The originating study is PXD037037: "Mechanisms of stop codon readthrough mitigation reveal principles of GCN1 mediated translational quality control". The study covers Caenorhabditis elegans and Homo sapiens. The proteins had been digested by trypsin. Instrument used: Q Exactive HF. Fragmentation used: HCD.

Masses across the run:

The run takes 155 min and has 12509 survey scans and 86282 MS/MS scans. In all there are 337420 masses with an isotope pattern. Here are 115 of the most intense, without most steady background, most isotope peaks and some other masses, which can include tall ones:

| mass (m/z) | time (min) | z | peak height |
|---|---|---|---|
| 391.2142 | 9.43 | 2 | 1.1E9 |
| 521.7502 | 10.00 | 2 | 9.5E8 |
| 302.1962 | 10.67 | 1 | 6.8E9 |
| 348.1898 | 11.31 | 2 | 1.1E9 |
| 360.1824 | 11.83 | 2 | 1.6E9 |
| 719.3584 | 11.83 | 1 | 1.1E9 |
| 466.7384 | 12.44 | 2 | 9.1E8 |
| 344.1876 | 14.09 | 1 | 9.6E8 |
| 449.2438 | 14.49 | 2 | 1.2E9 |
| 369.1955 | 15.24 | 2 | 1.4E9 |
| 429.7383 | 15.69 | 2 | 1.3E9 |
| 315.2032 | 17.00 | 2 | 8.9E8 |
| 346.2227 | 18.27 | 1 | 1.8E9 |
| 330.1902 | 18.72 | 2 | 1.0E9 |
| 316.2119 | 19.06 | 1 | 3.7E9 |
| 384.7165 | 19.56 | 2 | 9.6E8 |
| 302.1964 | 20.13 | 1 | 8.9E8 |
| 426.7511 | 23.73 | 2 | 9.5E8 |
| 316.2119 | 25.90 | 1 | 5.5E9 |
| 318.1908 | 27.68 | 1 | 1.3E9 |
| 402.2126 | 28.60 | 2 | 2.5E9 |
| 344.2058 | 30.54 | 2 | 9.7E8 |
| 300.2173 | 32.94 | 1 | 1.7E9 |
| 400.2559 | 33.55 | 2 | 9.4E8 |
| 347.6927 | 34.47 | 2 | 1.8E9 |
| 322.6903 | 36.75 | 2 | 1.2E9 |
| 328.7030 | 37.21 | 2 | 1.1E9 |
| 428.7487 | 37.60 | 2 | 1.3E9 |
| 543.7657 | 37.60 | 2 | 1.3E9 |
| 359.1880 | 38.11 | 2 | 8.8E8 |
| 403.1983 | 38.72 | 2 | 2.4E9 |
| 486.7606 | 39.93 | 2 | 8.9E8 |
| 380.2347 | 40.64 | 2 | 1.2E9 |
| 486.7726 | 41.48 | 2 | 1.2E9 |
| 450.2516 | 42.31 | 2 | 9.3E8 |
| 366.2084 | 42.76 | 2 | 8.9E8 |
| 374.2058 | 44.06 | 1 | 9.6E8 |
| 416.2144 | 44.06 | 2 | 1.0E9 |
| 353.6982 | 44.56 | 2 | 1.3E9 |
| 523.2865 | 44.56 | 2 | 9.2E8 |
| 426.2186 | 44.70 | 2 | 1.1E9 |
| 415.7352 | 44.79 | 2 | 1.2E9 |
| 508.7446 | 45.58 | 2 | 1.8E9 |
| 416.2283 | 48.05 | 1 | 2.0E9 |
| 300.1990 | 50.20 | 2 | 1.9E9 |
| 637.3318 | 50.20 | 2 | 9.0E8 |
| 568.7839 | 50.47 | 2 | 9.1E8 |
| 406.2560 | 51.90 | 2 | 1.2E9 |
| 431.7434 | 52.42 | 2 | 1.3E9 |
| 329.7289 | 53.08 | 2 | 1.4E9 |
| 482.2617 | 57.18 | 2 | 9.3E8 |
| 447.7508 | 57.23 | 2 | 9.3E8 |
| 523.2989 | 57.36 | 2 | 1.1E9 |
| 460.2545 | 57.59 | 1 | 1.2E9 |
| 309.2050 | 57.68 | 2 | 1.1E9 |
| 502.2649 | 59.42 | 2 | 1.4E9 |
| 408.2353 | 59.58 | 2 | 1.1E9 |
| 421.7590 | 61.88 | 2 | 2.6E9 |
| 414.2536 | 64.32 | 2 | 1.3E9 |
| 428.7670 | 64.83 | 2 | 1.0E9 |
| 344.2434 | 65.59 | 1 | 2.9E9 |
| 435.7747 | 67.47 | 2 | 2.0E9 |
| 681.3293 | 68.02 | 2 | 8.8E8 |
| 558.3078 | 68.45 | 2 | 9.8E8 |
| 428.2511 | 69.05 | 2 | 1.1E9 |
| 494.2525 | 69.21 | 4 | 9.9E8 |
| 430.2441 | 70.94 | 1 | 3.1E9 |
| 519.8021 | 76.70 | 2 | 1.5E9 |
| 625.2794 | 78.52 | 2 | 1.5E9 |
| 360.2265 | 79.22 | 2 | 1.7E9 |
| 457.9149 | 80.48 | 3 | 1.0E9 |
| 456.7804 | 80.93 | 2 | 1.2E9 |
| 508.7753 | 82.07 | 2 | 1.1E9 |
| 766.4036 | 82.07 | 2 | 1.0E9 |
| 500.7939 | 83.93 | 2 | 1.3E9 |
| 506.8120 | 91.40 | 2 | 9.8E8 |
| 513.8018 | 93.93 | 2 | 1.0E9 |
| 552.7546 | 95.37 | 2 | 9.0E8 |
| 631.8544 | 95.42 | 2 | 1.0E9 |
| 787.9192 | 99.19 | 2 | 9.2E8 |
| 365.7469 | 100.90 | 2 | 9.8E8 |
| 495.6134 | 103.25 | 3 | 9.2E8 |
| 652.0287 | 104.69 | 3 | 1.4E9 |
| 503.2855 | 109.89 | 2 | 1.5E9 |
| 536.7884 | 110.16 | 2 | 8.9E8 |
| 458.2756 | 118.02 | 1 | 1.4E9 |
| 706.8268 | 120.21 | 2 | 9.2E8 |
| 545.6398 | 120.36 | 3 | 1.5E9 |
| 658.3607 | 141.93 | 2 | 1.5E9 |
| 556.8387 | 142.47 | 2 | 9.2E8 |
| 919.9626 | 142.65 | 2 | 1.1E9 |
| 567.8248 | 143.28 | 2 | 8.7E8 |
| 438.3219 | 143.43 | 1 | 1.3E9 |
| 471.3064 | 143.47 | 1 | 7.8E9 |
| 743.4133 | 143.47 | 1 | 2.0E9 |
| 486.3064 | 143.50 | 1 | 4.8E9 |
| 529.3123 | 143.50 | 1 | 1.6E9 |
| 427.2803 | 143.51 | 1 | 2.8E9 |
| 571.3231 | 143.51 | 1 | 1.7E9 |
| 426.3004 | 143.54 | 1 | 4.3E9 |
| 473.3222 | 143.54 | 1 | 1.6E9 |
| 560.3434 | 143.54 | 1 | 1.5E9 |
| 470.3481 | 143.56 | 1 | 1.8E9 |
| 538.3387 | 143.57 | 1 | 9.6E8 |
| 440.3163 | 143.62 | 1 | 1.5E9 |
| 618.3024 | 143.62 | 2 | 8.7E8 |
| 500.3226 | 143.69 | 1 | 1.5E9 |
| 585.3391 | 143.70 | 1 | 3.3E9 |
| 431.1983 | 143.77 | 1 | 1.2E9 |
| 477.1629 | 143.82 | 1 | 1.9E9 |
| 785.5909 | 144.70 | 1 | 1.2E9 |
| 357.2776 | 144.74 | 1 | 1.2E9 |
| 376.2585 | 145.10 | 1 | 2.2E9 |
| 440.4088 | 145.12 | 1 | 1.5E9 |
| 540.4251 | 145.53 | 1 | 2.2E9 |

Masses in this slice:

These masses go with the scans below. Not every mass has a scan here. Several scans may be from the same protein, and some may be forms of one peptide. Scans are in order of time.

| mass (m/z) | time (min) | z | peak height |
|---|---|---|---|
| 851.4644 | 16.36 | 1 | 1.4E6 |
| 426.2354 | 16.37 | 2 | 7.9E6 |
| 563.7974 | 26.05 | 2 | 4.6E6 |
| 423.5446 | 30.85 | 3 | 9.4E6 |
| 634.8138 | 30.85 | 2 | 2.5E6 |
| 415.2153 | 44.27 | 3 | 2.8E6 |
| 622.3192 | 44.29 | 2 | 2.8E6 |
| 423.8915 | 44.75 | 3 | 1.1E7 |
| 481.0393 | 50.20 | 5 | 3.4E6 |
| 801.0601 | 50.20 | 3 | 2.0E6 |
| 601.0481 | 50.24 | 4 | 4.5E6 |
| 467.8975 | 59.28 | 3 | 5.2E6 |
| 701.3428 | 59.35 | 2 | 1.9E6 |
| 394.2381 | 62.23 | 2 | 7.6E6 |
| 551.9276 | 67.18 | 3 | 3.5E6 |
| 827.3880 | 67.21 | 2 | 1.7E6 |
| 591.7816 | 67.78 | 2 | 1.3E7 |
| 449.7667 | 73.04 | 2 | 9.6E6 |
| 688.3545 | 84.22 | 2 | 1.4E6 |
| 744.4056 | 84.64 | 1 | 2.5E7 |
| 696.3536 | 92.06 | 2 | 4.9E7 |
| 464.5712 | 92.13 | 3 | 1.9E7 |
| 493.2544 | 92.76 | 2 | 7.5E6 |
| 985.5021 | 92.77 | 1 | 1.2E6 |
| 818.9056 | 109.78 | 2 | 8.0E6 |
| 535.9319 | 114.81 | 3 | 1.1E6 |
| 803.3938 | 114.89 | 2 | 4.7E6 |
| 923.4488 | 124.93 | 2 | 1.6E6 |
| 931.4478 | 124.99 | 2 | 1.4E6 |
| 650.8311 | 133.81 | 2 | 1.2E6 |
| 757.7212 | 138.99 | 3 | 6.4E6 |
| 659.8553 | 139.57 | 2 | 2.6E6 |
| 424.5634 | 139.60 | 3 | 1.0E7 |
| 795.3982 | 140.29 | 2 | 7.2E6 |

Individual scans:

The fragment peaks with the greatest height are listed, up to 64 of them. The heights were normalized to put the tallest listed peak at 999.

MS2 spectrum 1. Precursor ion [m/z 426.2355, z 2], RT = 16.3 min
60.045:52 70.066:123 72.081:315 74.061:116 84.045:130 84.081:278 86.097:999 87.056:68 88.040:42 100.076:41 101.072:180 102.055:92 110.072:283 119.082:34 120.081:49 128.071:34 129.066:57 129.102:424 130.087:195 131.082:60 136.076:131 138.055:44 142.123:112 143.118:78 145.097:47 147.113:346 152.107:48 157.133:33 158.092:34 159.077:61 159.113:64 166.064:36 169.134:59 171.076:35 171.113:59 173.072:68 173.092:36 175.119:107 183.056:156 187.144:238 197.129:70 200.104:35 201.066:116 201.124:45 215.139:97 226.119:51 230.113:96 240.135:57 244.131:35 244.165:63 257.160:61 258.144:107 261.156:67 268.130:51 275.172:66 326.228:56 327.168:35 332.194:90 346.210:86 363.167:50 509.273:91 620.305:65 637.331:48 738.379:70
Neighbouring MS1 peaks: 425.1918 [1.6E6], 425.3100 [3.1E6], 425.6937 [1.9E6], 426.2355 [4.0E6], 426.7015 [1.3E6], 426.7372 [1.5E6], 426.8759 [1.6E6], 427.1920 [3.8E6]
Proposed peptide: LTQYAQK (confidence 99%)
Protein: Myelin regulatory factor homolog 2 (myrf-2, D9PTN5)
Fragment annotation: y1 = 147.11; y2 = 275.17; y3 = 346.21; y4 = 509.27; y5 = 637.33; y6 = 738.38; b2 = 215.14; y1-H2O = 129.10; y1-NH3 = 130.09; y2-H2O = 257.16; y2-NH3 = 258.14; y5-NH3 = 620.31; b2-H2O = 197.13; a2 = 187.14; int QYA = 363.17; imm. T = 74.06; imm. Q-NH3 = 84.05; imm. K-NH3 = 84.08; imm. L/I = 86.10; imm. Q = 101.07; imm. Y = 136.08

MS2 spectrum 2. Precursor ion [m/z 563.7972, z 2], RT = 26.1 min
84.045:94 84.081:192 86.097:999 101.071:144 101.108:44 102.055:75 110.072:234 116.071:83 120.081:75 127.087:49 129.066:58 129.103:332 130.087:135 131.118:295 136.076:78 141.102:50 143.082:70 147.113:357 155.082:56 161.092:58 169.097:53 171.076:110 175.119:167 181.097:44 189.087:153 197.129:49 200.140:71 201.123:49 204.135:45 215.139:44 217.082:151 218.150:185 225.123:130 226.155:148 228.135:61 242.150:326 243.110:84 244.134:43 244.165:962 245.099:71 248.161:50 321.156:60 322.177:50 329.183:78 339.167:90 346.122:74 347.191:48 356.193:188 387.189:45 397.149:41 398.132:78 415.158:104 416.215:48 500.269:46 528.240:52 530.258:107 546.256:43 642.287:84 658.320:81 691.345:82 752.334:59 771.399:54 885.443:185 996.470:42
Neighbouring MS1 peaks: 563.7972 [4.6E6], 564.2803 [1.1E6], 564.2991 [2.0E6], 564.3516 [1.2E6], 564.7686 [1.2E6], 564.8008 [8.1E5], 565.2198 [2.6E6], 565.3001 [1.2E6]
Proposed peptide: IQNLQNGDPK (confidence 99%)
Protein: Large ribosomal subunit protein uL4m (mrpl-4, O17005)
Fragment annotation: y1 = 147.11; y2 = 244.17; y4 = 416.22; y5 = 530.26; y6 = 658.32; y7 = 771.40; y8 = 885.44; b2 = 242.15; b3 = 356.19; y1-H2O = 129.10; y1-NH3 = 130.09; y2-H2O = 226.16; y9-NH3 = 996.47; b2-NH3 = 225.12; b3-NH3 = 339.17; int NL-CO = 200.14; int NL = 228.14; int QN = 243.11; int QNGD = 415.16; imm. Q-NH3 = 84.05; imm. K-NH3 = 84.08; imm. L/I = 86.10; imm. Q = 101.07; imm. K = 101.11

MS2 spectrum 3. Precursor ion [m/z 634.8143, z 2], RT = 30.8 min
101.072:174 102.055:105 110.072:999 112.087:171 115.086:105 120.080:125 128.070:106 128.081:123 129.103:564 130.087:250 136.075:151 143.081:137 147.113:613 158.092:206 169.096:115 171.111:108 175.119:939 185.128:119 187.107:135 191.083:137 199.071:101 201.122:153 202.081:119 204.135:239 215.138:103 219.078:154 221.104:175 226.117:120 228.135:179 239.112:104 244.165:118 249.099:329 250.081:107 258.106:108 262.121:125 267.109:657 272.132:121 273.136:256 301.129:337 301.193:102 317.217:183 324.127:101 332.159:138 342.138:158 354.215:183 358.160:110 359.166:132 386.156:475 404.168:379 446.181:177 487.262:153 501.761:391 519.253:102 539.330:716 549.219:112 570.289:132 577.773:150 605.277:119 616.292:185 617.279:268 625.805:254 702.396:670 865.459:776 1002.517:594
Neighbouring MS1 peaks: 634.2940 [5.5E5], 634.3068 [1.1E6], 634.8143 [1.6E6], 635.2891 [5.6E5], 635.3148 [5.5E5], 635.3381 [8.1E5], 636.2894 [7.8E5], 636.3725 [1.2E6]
Proposed peptide: EHHYYPAPVR (confidence 99%)
Protein: ZM domain-containing protein (hpo-34, K8FDY0)
Fragment annotation: y1 = 175.12; y5 = 539.33; y6 = 702.40; y7 = 865.46; y8 = 1002.52; y8²⁺ = 501.76; y9²⁺ = 570.29; b2 = 267.11; b3 = 404.17; y1-NH3 = 158.09; y3-NH3 = 354.22; b2-H2O = 249.10; b3-H2O = 386.16; b4-H2O = 549.22; a1 = 102.06; a2 = 239.11; p-H2O²⁺ = 625.81; int PA = 169.10; int HY-CO = 273.14; int HY = 301.13; int YPA = 332.16; imm. H = 110.07; imm. R-NH3 = 112.09; imm. Y = 136.08

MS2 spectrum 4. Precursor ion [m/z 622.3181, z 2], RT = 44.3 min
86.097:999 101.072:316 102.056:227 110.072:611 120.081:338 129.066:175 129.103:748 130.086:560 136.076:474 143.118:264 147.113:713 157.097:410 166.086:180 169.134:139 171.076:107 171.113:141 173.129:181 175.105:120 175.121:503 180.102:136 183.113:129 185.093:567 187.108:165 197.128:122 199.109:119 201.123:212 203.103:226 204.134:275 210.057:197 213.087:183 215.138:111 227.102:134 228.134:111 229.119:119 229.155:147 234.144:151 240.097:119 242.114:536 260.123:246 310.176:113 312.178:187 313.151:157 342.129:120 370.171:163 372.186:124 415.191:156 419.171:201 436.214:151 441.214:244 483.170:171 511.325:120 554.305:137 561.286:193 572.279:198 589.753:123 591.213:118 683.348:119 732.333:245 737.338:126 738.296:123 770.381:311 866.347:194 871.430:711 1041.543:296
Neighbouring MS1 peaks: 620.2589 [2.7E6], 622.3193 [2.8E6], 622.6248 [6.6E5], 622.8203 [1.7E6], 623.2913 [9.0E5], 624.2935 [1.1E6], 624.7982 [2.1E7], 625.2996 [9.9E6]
Proposed peptide: TTGITSEIEHR (confidence 99%)
Protein: ZM domain-containing protein (hpo-34, K8FDY0)
Fragment annotation: y1 = 175.12; y2 = 312.18; y3 = 441.21; y4 = 554.31; y5 = 683.35; y6 = 770.38; y7 = 871.43; y7²⁺ = 436.21; y9 = 1041.54; b2 = 203.10; b3 = 260.12; b6 = 561.29; b2-H2O = 185.09; b3-H2O = 242.11; a2 = 175.11; imm. L/I = 86.10; imm. E = 102.06; imm. H = 110.07

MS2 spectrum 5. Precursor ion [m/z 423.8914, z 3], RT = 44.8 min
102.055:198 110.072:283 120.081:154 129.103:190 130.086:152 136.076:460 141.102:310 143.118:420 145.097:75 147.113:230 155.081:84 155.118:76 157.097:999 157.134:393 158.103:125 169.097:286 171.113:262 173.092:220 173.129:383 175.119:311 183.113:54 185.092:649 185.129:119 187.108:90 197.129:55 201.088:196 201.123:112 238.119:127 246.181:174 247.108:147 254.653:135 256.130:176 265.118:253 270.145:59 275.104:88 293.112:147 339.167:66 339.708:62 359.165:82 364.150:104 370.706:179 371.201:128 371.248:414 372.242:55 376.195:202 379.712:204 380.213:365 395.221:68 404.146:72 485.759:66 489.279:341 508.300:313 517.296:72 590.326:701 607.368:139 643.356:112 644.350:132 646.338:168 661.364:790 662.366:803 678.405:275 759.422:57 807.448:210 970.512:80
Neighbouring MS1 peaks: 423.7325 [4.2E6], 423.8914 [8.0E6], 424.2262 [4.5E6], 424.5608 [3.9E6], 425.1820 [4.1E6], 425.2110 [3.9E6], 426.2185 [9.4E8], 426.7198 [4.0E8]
Proposed peptide: VAEYEAVHPVR (confidence 99%)
Protein: Malonyl-CoA decarboxylase, mitochondrial (mlcd-1, Q20048)
Fragment annotation: y1 = 175.12; y4 = 508.30; y4²⁺ = 254.65; y5 = 607.37; y6 = 678.41; y6²⁺ = 339.71; y7 = 807.45; y8 = 970.51; y8²⁺ = 485.76; b2 = 171.11; y7-H2O²⁺ = 395.22; a2 = 143.12; int AEY = 364.15; imm. E = 102.06; imm. H = 110.07; imm. Y = 136.08

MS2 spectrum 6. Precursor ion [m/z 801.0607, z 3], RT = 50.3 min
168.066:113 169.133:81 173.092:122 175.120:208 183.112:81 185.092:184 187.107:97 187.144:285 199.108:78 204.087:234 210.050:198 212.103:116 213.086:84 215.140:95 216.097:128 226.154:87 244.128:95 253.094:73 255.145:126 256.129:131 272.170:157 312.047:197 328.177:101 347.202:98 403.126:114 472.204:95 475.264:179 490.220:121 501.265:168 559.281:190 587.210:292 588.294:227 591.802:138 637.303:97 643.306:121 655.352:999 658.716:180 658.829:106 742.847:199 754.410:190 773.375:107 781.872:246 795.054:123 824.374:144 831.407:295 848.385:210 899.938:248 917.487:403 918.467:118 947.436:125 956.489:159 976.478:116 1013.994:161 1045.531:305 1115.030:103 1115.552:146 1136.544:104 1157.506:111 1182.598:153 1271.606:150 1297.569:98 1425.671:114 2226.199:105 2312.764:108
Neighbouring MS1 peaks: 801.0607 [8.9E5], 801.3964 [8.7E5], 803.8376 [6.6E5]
Proposed peptide: ATTTDIHVHQDHQYVPQASPR (confidence 99%)
Protein: ZM domain-containing protein (hpo-34, K8FDY0)
Fragment annotation: y1 = 175.12; y2 = 272.17; y6 = 655.35; y6²⁺ = 328.18; y7 = 754.41; y8 = 917.49; y9 = 1045.53; y10 = 1182.60; y10²⁺ = 591.80; y12 = 1425.67; y13²⁺ = 781.87; y14²⁺ = 831.41; y15²⁺ = 899.94; y16²⁺ = 956.49; y17²⁺ = 1013.99; y19²⁺ = 1115.03; b2 = 173.09; b5 = 490.22; b9 = 976.48; b13²⁺ = 742.85; b14²⁺ = 824.37; y2-NH3 = 255.15; y13-NH3²⁺ = 773.38; b3-H2O = 256.13; b5-H2O = 472.20; p-H2O³⁺ = 795.05; int SP = 185.09; int DH = 253.09

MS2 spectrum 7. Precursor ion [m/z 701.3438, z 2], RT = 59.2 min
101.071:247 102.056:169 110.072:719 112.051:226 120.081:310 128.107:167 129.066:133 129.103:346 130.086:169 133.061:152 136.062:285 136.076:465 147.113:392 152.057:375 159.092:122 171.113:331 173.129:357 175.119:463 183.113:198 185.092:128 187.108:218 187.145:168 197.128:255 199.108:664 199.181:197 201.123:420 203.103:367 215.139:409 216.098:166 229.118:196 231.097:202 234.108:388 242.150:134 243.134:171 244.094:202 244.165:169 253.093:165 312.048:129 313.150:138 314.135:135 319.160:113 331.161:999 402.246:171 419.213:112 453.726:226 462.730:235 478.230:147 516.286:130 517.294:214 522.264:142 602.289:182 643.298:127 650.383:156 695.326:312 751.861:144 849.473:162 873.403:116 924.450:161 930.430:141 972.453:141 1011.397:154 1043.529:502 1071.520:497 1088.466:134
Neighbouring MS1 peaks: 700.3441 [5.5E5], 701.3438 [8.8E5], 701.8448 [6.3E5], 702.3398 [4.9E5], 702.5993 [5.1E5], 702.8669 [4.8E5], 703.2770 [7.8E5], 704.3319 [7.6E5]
Proposed peptide: VTIDDRHSFPTN (confidence 99%)
Protein: Translocon-associated protein subunit beta (trap-2, Q22169)
Fragment annotation: y1 = 133.06; y2 = 234.11; y3 = 331.16; y4 = 478.23; y9 = 1088.47; b2 = 201.12; b7²⁺ = 419.21; b8 = 924.45; b8²⁺ = 462.73; b9 = 1071.52; y2-H2O = 216.10; y3-H2O = 313.15; y3-NH3 = 314.14; y11-NH3²⁺ = 643.30; b2-H2O = 183.11; b8-H2O²⁺ = 453.73; a2 = 173.13; a9 = 1043.53; imm. H = 110.07; imm. F = 120.08

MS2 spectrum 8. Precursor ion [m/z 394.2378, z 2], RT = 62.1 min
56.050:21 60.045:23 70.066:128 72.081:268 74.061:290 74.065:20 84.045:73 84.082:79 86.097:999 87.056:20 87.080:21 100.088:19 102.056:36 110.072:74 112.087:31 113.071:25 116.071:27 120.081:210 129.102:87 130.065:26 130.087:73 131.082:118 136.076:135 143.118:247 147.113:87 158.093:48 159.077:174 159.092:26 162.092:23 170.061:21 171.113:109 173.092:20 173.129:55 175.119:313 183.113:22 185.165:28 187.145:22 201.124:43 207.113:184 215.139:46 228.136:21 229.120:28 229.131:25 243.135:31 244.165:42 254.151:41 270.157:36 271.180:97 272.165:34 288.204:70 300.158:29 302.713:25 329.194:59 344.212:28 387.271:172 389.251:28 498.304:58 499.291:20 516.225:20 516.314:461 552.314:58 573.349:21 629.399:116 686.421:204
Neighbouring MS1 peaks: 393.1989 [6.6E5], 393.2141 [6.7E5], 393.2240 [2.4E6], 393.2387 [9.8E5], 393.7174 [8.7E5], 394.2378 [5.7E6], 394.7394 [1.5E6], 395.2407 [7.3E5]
Proposed peptide: TGIEVLR (confidence 99%)
Protein: Amiloride-sensitive sodium channel (del-6, Q8MPW0)
Fragment annotation: y1 = 175.12; y2 = 288.20; y3 = 387.27; y4 = 516.31; y5 = 629.40; y6 = 686.42; b2 = 159.08; b3 = 272.17; y1-NH3 = 158.09; y2-NH3 = 271.18; y4-H2O = 498.30; y4-NH3 = 499.29; b3-H2O = 254.15; a1 = 74.06; a2 = 131.08; a3 = 244.17; int GI-CO = 143.12; int GI = 171.11; int EV-CO = 201.12; int IE-CO = 215.14; int EV = 229.12; int IE = 243.14; int GIE = 300.16; imm. V = 72.08; imm. E-H2O = 84.05; imm. L/I = 86.10; imm. E = 102.06; imm. R-NH3 = 112.09

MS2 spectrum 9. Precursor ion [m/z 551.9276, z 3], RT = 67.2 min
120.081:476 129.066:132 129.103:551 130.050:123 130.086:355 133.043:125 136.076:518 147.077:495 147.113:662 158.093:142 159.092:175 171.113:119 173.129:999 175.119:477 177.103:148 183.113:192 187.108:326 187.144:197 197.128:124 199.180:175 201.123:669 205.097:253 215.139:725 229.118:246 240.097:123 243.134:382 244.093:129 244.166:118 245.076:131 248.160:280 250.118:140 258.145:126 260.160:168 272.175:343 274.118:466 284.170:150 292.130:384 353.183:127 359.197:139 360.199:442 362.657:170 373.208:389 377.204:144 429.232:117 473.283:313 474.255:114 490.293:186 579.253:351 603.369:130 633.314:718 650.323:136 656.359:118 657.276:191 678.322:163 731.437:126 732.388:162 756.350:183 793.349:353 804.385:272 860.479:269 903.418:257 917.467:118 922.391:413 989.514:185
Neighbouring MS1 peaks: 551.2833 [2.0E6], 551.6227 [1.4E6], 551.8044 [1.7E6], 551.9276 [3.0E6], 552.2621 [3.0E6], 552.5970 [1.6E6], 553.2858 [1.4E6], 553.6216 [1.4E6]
Proposed peptide: SRDGYVDEVC(+57.02)LGQR (confidence 99%)
Protein: Amiloride-sensitive sodium channel (del-6, Q8MPW0)
Fragment annotation: y1 = 175.12; y3 = 360.20; y4 = 473.28; y5 = 633.31; y6 = 732.39; b5 = 579.25; b6 = 678.32; b7 = 793.35; b8 = 922.39; y1-NH3 = 158.09; a6 = 650.32; imm. C(cam) = 133.04; imm. Y = 136.08
Apparently also in the isolation window: LEEQILETK, charge 2, m/z 551.80; its peaks: y1 = 147.11; b2 = 243.13; y2 = 248.16; y3 = 377.20; y5 = 603.37; y7 = 860.48; y8 = 989.51

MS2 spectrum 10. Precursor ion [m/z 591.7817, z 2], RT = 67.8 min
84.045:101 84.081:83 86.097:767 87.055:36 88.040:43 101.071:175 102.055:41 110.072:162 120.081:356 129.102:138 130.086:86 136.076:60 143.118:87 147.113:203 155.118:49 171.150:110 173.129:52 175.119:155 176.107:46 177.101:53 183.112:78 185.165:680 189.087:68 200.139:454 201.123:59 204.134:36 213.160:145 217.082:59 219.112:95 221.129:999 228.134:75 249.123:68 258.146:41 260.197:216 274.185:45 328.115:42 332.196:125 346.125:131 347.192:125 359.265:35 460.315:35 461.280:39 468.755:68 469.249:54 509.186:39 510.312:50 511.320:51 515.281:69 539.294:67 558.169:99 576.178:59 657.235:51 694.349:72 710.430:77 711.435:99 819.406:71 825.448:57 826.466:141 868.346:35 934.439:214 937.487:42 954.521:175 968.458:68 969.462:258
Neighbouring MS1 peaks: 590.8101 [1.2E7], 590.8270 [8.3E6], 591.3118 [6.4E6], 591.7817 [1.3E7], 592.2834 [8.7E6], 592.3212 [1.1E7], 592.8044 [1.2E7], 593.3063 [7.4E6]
Proposed peptide: TFDDDETVIK (confidence 99%)
Protein: Amiloride-sensitive sodium channel (del-6, Q8MPW0)
Fragment annotation: y1 = 147.11; y2 = 260.20; y3 = 359.27; y4 = 460.32; y7 = 819.41; y8 = 934.44; b2 = 249.12; y1-H2O = 129.10; y1-NH3 = 130.09; a2 = 221.13; int DET-H2O = 328.12; int DET = 346.13; imm. E-H2O = 84.05; imm. K-NH3 = 84.08; imm. L/I = 86.10; imm. D = 88.04; imm. E = 102.06; imm. F = 120.08

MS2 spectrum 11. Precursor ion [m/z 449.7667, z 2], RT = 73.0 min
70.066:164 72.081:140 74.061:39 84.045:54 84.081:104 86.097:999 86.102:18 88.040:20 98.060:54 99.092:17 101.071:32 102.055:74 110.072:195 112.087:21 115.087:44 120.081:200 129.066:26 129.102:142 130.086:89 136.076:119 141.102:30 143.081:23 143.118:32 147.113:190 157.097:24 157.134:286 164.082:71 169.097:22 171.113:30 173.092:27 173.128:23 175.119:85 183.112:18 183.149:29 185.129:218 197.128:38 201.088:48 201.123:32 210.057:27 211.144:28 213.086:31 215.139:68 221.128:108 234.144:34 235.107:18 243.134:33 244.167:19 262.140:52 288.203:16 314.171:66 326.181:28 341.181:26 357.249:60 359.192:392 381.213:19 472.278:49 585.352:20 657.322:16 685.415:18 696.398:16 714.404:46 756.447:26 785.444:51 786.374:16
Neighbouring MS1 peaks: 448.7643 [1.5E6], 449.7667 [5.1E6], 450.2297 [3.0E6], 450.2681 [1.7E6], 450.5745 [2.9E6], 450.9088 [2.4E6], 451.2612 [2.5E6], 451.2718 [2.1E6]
Proposed peptide: LAEILPDK (confidence 50%) / IAELLPDK (confidence 50%)
Mass alone cannot separate the I and L versions.
Protein: Protein PRRC1 (PRRC1, Q96M27, Homo sapiens)
Fragment annotation, assuming the first: y1 = 147.11; y2 = 262.14; y3 = 359.19; y4 = 472.28; y6 = 714.40; y7 = 785.44; b2 = 185.13; b3 = 314.17; y1-H2O = 129.10; y1-NH3 = 130.09; y3-H2O = 341.18; y6-H2O = 696.40; a2 = 157.13; int AE-CO = 173.09; int LP-CO = 183.15; int AE = 201.09; int LP = 211.14; int PD = 213.09; int EI-CO = 215.14; int EI = 243.13; imm. P = 70.07; imm. E-H2O = 84.05; imm. K-NH3 = 84.08; imm. L/I = 86.10; imm. D = 88.04; imm. E = 102.06

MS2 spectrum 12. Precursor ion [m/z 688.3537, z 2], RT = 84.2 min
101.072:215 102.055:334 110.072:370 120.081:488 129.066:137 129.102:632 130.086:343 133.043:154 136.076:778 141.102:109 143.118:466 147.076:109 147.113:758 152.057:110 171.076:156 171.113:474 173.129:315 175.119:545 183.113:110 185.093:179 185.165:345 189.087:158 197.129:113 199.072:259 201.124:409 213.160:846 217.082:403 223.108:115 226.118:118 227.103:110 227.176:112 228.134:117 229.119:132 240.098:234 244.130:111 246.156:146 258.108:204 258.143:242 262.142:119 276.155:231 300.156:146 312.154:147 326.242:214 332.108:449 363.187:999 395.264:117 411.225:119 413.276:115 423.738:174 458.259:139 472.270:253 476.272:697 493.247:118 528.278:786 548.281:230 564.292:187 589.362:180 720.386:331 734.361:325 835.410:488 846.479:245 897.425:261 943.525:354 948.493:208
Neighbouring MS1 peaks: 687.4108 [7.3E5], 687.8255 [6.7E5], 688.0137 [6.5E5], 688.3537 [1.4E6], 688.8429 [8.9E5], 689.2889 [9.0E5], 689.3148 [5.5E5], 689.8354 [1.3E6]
Proposed peptide: AVEQLN(+0.98)GVAFNGR (confidence 99%)
Protein: RRM domain-containing protein (CELE_R06C1.4, O62337)
Fragment annotation: y1 = 175.12; y4 = 493.25; y5 = 564.29; y7 = 720.39; y8 = 835.41; y9 = 948.49; b2 = 171.11; b3 = 300.16; a2 = 143.12; imm. Q = 101.07; imm. E = 102.06; imm. F = 120.08

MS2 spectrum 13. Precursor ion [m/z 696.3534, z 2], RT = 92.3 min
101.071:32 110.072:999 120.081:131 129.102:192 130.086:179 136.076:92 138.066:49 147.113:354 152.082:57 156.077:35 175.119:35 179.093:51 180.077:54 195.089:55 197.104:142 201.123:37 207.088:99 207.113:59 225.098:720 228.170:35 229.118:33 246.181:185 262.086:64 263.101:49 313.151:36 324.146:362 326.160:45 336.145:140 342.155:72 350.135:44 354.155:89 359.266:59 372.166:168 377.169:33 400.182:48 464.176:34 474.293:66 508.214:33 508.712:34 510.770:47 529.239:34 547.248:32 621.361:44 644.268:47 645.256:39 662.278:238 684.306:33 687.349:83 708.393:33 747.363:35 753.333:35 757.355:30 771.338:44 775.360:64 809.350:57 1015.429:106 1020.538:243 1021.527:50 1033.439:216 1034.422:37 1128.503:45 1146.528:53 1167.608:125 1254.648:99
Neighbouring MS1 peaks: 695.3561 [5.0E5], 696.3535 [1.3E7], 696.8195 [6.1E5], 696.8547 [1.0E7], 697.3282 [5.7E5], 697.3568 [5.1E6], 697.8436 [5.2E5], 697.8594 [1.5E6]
Proposed peptide: HSFPTNSFDIVK (confidence 99%)
Protein: Translocon-associated protein subunit beta (trap-2, Q22169)
Fragment annotation: y1 = 147.11; y2 = 246.18; y3 = 359.27; y4 = 474.29; y5 = 621.36; y6 = 708.39; y9 = 1020.54; y9²⁺ = 510.77; y10 = 1167.61; y11 = 1254.65; b2 = 225.10; b3 = 372.17; b6 = 684.31; b7 = 771.34; b9 = 1033.44; b10 = 1146.53; y1-H2O = 129.10; y1-NH3 = 130.09; y2-H2O = 228.17; b2-H2O = 207.09; b3-H2O = 354.16; b7-H2O = 753.33; b7-H2O²⁺ = 377.17; b9-H2O = 1015.43; b9-H2O²⁺ = 508.21; b9-NH3²⁺ = 508.71; b10-H2O = 1128.50; a2 = 197.10; p-H2O²⁺ = 687.35; int DI-CO = 201.12; int DI = 229.12; int FD = 263.10; int PTN = 313.15; int SFD = 350.14; int PTNS = 400.18; int NSFD = 464.18; int PTNSF = 547.25; int PTNSFD = 662.28; imm. H = 110.07; imm. F = 120.08

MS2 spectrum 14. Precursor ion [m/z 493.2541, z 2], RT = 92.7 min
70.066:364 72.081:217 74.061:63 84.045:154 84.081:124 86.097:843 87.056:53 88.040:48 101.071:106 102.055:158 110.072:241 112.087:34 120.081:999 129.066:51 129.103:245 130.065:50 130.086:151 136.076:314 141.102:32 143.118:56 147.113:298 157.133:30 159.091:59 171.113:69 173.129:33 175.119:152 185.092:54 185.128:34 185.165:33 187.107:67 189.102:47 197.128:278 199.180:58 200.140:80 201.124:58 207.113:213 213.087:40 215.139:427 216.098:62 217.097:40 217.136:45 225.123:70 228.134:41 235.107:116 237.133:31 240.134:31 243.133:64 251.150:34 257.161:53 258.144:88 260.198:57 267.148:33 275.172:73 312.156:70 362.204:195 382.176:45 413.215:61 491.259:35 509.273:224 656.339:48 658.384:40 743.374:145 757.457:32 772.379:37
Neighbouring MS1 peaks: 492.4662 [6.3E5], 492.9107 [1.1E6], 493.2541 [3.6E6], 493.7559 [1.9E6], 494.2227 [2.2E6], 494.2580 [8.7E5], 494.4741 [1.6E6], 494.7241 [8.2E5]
Proposed peptide: ELSFFSQK (confidence 99%)
Protein: Putative acid phosphatase 5 (pho-5, Q10944)
Fragment annotation: y1 = 147.11; y2 = 275.17; y3 = 362.20; y4 = 509.27; y5 = 656.34; y6 = 743.37; b2 = 243.13; y1-H2O = 129.10; y1-NH3 = 130.09; y2-H2O = 257.16; y2-NH3 = 258.14; y4-H2O = 491.26; b2-H2O = 225.12; b3-H2O = 312.16; a1 = 102.06; a2 = 215.14; int LS-CO = 173.13; int LS = 201.12; int SF-CO = 207.11; int SQ = 216.10; int SF-H2O = 217.10; int SF = 235.11; int SFF = 382.18; imm. E-H2O = 84.05; imm. K-NH3 = 84.08; imm. L/I = 86.10; imm. Q = 101.07; imm. F = 120.08

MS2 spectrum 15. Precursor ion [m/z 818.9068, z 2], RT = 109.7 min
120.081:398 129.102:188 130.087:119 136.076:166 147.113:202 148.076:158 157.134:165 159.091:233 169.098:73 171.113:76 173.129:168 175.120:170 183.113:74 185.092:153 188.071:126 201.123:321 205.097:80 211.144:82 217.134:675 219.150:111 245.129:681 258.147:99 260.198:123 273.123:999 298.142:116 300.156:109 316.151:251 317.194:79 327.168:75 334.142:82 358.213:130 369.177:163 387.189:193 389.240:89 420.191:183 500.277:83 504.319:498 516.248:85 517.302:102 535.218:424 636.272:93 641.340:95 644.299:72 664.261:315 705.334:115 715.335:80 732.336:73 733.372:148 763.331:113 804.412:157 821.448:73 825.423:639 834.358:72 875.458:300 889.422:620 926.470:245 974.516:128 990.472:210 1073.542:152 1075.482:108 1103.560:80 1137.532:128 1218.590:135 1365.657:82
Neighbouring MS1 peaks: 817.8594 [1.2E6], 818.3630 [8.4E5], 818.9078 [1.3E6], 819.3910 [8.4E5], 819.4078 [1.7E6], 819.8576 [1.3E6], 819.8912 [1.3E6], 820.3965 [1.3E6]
Proposed peptide: ISLDAFTPSPGM(+15.99)QTR (confidence 85%)
Protein: PH domain-containing protein (CELE_F42C5.9, Q20329)
Fragment annotation: y1 = 175.12; y6 = 705.33; y8 = 889.42; y9 = 990.47; y10 = 1137.53; b2 = 201.12; b5 = 500.28; y6-CH4SO = 641.34; y8-CH4SO = 825.42; y9-CH4SO = 926.47; y10-CH4SO = 1073.54; b2-H2O = 183.11; a2 = 173.13; imm. F = 120.08

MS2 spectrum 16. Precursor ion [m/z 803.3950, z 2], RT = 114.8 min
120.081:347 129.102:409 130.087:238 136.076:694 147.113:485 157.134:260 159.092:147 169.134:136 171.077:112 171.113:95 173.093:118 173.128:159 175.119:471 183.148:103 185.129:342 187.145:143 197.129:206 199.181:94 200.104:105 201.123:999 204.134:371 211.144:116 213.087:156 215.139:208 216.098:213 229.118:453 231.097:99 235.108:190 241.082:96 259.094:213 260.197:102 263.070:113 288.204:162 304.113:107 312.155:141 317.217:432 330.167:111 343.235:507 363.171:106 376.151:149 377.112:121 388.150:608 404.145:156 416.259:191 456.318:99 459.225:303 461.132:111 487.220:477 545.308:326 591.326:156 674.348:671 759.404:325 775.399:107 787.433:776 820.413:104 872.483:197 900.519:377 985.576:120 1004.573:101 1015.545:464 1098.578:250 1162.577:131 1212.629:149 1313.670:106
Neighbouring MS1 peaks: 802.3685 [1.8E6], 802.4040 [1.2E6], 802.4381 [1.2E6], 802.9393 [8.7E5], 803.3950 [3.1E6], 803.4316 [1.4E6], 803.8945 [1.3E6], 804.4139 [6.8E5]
Proposed peptide: DITNM(+15.99)DLLEEQIR (confidence 99%)
Protein: Cytochrome c oxidase assembly protein COX20, mitochondrial (C26B2.7, Q18196)
Fragment annotation: y1 = 175.12; y2 = 288.20; y3 = 416.26; y4 = 545.31; y5 = 674.35; y6 = 787.43; y7 = 900.52; y8 = 1015.55; y9 = 1162.58; b2 = 229.12; b3 = 330.17; y9-CH4SO = 1098.58; y10-CH4SO = 1212.63; y11-CH4SO = 1313.67; b3-H2O = 312.16; a2 = 201.12; int NM(+15.99)D = 377.11

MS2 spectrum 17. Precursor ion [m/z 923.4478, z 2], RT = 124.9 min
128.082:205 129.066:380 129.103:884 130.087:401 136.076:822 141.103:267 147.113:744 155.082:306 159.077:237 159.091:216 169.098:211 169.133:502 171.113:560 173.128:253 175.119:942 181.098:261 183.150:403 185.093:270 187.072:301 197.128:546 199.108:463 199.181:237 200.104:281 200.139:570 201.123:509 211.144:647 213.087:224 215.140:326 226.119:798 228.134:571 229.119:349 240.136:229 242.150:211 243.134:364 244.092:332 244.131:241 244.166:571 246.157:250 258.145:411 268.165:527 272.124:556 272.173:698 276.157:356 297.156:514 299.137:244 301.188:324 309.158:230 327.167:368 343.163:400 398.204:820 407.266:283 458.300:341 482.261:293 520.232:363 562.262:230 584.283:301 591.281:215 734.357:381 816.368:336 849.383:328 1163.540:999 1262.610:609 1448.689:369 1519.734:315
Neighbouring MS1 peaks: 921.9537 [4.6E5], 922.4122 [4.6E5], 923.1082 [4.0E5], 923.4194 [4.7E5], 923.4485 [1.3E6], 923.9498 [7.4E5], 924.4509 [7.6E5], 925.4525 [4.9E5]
Proposed peptide: TPQAWVSNLDTIEDEK (confidence 99%)
Protein: Large ribosomal subunit protein uL4m (mrpl-4, O17005)
Fragment annotation: y1 = 147.11; y2 = 276.16; y6 = 734.36; y7 = 849.38; y10 = 1163.54; y11 = 1262.61; y12 = 1448.69; y13 = 1519.73; b2 = 199.11; b3 = 327.17; b4 = 398.20; b5 = 584.28; y1-H2O = 129.10; y1-NH3 = 130.09; y2-H2O = 258.15; b2-H2O = 181.10; b3-H2O = 309.16; a2 = 171.11; int PQA = 297.16; int NLD = 343.16; imm. W = 159.09

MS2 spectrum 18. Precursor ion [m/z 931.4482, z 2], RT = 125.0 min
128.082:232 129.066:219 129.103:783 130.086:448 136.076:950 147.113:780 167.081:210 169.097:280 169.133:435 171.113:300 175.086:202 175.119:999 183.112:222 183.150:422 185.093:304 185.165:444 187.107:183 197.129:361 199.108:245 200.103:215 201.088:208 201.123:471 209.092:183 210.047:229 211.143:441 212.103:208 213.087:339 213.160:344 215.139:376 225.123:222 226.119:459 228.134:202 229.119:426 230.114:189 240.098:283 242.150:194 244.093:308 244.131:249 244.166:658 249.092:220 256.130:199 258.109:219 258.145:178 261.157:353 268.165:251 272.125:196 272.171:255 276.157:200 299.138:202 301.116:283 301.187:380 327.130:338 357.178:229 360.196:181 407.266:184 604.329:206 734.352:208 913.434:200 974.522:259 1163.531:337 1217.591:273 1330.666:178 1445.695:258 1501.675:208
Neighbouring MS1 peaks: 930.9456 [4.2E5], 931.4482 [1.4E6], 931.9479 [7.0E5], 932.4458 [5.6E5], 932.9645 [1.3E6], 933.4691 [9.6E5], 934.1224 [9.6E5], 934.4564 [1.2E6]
Proposed peptide: TPQAW(+15.99)VSNLDTIEDEK (confidence 35%) / ETGGADLNEDDLTLLER picked at isotope +1 (confidence 20%)
More than one sequence is compatible with the scan.
Protein: Large ribosomal subunit protein uL4m (mrpl-4, O17005), if the peptide is right
Fragment annotation, assuming the first: y1 = 147.11; y2 = 276.16; y6 = 734.35; y10 = 1163.53; b2 = 199.11; y1-H2O = 129.10; y1-NH3 = 130.09; y2-H2O = 258.15; a2 = 171.11

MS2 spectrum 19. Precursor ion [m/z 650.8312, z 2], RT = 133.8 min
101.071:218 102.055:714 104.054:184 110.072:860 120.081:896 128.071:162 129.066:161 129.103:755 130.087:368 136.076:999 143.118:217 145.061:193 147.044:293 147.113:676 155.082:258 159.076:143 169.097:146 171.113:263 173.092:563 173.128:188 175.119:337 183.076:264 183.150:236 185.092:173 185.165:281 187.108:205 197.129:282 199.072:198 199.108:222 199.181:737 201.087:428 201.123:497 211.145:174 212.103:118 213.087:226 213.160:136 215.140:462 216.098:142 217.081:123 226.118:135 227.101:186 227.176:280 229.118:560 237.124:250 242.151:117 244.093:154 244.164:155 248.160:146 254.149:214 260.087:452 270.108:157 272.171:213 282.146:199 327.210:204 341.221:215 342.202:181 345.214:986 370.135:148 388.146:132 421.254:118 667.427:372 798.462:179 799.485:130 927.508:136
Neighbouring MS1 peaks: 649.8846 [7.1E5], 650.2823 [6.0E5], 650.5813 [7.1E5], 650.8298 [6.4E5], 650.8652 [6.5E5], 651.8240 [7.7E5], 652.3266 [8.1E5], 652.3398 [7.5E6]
Proposed peptide: unknown

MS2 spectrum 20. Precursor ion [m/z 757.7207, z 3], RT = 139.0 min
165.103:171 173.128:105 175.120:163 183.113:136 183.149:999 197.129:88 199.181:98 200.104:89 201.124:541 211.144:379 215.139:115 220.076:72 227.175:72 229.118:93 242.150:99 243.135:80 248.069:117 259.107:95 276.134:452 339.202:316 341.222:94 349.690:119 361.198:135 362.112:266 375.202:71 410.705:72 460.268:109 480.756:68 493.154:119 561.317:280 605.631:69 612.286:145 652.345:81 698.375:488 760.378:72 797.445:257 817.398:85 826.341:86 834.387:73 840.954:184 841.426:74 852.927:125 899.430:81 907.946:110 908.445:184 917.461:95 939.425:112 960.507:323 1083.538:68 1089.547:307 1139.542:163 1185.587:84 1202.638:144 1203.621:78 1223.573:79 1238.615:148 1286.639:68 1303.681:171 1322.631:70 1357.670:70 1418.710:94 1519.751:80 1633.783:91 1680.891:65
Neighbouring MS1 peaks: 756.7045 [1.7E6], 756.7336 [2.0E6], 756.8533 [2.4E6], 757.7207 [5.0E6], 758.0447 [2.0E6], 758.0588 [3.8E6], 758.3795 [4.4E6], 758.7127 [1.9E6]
Proposed peptide: EVPIQANTDTLEYVHTVWR (confidence 99%)
Protein: Putative acid phosphatase 5 (pho-5, Q10944)
Fragment annotation: y1 = 175.12; y2 = 361.20; y3 = 460.27; y4 = 561.32; y5 = 698.38; y5²⁺ = 349.69; y6 = 797.45; y7 = 960.51; y7²⁺ = 480.76; y8 = 1089.55; y9 = 1202.64; y10 = 1303.68; y10²⁺ = 652.35; y11 = 1418.71; y12 = 1519.75; y12²⁺ = 760.38; y13 = 1633.78; y13²⁺ = 817.40; y14²⁺ = 852.93; b2 = 229.12; y10-NH3 = 1286.64; y15-H2O²⁺ = 907.95; y15-NH3²⁺ = 908.45; a2 = 201.12; int PI-CO = 183.15; int VP = 197.13; int QA = 200.10; int PI = 211.14; int TL = 215.14; int IQ = 242.15; int LE = 243.14; int PIQ = 339.20

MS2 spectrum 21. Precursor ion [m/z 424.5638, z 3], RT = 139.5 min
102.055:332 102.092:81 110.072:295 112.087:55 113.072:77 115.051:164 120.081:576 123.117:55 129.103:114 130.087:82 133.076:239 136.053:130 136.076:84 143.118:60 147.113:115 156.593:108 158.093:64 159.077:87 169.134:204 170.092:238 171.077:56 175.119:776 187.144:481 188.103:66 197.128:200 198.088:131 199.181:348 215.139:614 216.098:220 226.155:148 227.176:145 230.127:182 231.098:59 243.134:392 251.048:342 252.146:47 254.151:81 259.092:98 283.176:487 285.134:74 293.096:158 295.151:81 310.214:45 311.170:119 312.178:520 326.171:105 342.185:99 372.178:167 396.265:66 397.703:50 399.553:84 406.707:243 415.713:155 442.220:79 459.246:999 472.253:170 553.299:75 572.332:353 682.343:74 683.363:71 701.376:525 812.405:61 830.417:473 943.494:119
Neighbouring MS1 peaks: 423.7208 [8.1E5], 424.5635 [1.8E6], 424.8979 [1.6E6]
Proposed peptide: GGTLLEEIFHR (confidence 99%)
Protein: Putative acid phosphatase 5 (pho-5, Q10944)
Fragment annotation: y1 = 175.12; y2 = 312.18; y2²⁺ = 156.59; y3 = 459.25; y3²⁺ = 230.13; y4 = 572.33; y5 = 701.38; y6 = 830.42; y6²⁺ = 415.71; y7 = 943.49; y7²⁺ = 472.25; b2 = 115.05; b3 = 216.10; y1-NH3 = 158.09; y2-NH3 = 295.15; y3-NH3 = 442.22; y5-H2O = 683.36; y5-H2O²⁺ = 342.19; y6-H2O = 812.41; y6-H2O²⁺ = 406.71; b3-H2O = 198.09; b4-H2O = 311.17; b6-H2O = 553.30; b7-H2O = 682.34; a3 = 188.10; int GT = 159.08; int TL-CO = 187.14; int TL-H2O = 197.13; int LL-CO = 199.18; int TL = 215.14; int LL = 227.18; int EE-CO = 231.10; int LE = 243.13; int EE = 259.09; int FH = 285.13; int LEE = 372.18; imm. E = 102.06; imm. H = 110.07; imm. R-NH3 = 112.09; imm. F = 120.08

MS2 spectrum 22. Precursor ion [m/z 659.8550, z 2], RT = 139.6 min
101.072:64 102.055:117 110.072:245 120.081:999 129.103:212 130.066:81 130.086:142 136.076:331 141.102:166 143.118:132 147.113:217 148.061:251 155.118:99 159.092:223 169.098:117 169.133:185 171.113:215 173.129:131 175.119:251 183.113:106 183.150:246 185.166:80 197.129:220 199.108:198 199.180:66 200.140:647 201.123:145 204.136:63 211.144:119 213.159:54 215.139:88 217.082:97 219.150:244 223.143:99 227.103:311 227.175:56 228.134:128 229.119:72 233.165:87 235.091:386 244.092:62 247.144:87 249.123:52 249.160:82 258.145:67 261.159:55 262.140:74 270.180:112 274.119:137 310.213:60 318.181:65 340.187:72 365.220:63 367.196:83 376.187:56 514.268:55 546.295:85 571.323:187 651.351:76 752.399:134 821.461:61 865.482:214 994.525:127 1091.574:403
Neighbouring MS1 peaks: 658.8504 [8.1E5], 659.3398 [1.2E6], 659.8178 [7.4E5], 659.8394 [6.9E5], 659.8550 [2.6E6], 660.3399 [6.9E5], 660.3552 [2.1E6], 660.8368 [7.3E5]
Proposed peptide: NIPELTSEFLR (confidence 99%)
Protein: Transient receptor potential channel (gon-2, Q93971)
Fragment annotation: y1 = 175.12; y5 = 651.35; y6 = 752.40; y7 = 865.48; y8 = 994.53; y9 = 1091.57; y9²⁺ = 546.30; b2 = 228.13; a2 = 200.14; int IPE = 340.19; imm. E = 102.06; imm. F = 120.08

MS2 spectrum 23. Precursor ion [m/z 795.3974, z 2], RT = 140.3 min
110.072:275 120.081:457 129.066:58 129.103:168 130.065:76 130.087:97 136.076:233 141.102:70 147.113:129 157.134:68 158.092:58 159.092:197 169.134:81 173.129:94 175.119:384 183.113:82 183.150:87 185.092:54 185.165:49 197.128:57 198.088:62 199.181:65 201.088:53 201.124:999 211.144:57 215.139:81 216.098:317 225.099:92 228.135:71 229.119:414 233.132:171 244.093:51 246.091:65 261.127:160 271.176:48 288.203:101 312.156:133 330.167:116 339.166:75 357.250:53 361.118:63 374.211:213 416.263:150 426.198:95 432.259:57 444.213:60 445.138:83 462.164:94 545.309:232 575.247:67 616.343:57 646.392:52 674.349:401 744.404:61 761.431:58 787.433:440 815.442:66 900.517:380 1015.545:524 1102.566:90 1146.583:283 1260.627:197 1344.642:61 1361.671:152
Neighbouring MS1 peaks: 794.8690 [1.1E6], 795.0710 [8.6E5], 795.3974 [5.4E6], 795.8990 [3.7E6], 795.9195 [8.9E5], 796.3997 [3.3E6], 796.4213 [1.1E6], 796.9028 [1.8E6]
Compared with scan 16, this peptide measures about 16.00 Da lighter. Shared peaks include scan 16's y1, y2, y3, y4, y5, y6, y7 and y8. Shifted by that mass: that scan's y9 to 1146.58.
Proposed peptide: DITNMDLLEEQIR (confidence 99%)
Protein: Cytochrome c oxidase assembly protein COX20, mitochondrial (C26B2.7, Q18196)
Fragment annotation: y1 = 175.12; y2 = 288.20; y3 = 416.26; y4 = 545.31; y5 = 674.35; y6 = 787.43; y7 = 900.52; y8 = 1015.55; y9 = 1146.58; y10 = 1260.63; y11 = 1361.67; b2 = 229.12; b3 = 330.17; b4 = 444.21; b5 = 575.25; y1-NH3 = 158.09; y2-NH3 = 271.18; y11-NH3 = 1344.64; b3-H2O = 312.16; b4-H2O = 426.20; a2 = 201.12; int IT-H2O = 197.13; int TN-H2O = 198.09; int IT = 215.14; int TN = 216.10; int NM = 246.09; int NMD = 361.12; int TNMD = 462.16

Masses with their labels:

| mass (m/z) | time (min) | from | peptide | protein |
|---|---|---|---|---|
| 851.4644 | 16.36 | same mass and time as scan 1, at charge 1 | LTQYAQK | myrf-2 |
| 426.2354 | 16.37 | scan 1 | LTQYAQK | myrf-2 |
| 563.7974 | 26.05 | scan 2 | IQNLQNGDPK | mrpl-4 |
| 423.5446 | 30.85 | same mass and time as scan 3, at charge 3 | EHHYYPAPVR | hpo-34 |
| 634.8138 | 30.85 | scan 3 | EHHYYPAPVR | hpo-34 |
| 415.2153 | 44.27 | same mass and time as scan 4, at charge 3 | TTGITSEIEHR | hpo-34 |
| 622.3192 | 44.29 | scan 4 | TTGITSEIEHR | hpo-34 |
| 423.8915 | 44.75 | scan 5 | VAEYEAVHPVR | mlcd-1 |
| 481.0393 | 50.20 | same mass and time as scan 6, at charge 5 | ATTTDIHVHQDHQYVPQASPR | hpo-34 |
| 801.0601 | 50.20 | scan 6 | ATTTDIHVHQDHQYVPQASPR | hpo-34 |
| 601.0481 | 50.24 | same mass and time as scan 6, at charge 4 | ATTTDIHVHQDHQYVPQASPR | hpo-34 |
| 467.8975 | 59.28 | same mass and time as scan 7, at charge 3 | VTIDDRHSFPTN | trap-2 |
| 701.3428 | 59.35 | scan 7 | VTIDDRHSFPTN | trap-2 |
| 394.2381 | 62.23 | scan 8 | TGIEVLR | del-6 |
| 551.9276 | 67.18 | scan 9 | SRDGYVDEVC(+57.02)LGQR | del-6 |
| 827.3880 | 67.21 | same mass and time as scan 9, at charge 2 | SRDGYVDEVC(+57.02)LGQR | del-6 |
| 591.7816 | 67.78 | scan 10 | TFDDDETVIK | del-6 |
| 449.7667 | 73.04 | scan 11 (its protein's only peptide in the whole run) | LAEILPDK (I or L uncertain) | PRRC1 (rests on one peptide) |
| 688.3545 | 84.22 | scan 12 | AVEQLN(+0.98)GVAFNGR | RRM domain-containing protein (O62337) |
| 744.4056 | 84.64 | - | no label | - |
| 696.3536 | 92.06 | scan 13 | HSFPTNSFDIVK | trap-2 |
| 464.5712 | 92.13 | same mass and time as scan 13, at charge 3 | HSFPTNSFDIVK | trap-2 |
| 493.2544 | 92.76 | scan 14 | ELSFFSQK | pho-5 |
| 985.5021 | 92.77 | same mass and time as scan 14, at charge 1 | ELSFFSQK | pho-5 |
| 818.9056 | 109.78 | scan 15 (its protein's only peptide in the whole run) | ISLDAFTPSPGM(+15.99)QTR | PH domain-containing protein (Q20329) (rests on one peptide) |
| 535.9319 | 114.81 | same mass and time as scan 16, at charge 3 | DITNM(+15.99)DLLEEQIR | C26B2.7 |
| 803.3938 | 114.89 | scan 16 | DITNM(+15.99)DLLEEQIR | C26B2.7 |
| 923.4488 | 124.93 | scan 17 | TPQAWVSNLDTIEDEK | mrpl-4 |
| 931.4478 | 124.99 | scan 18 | TPQAW(+15.99)VSNLDTIEDEK (only a guess) | mrpl-4, if the peptide is right |
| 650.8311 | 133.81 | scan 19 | no label | - |
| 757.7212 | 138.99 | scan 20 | EVPIQANTDTLEYVHTVWR | pho-5 |
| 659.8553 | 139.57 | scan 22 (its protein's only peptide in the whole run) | NIPELTSEFLR | gon-2 (rests on one peptide) |
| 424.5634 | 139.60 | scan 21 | GGTLLEEIFHR | pho-5 |
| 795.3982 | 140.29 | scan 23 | DITNMDLLEEQIR | C26B2.7 |

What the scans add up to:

- Scans 2 and 17: 2 peptides of Large ribosomal subunit protein uL4m (mrpl-4, O17005). These scans cover residues 48-63 and 180-189 of its 299 residues. Scan 18 may belong here too.
- Scans 3, 4 and 6: 3 peptides of ZM domain-containing protein (hpo-34, K8FDY0). These scans cover residues 1111-1120, 1201-1221 and 1480-1490 of its 1801 residues.
- Scans 7 and 13: 2 peptides of Translocon-associated protein subunit beta (trap-2, Q22169). These scans cover residues 61-78 of its 188 residues.
- Scans 8, 9 and 10: 3 peptides of Amiloride-sensitive sodium channel (del-6, Q8MPW0). These scans cover residues 203-209, 219-228 and 302-315 of its 577 residues.
- Scans 14, 20 and 21: 3 peptides of Putative acid phosphatase 5 (pho-5, Q10944). These scans cover residues 21-39, 178-185 and 247-257 of its 422 residues.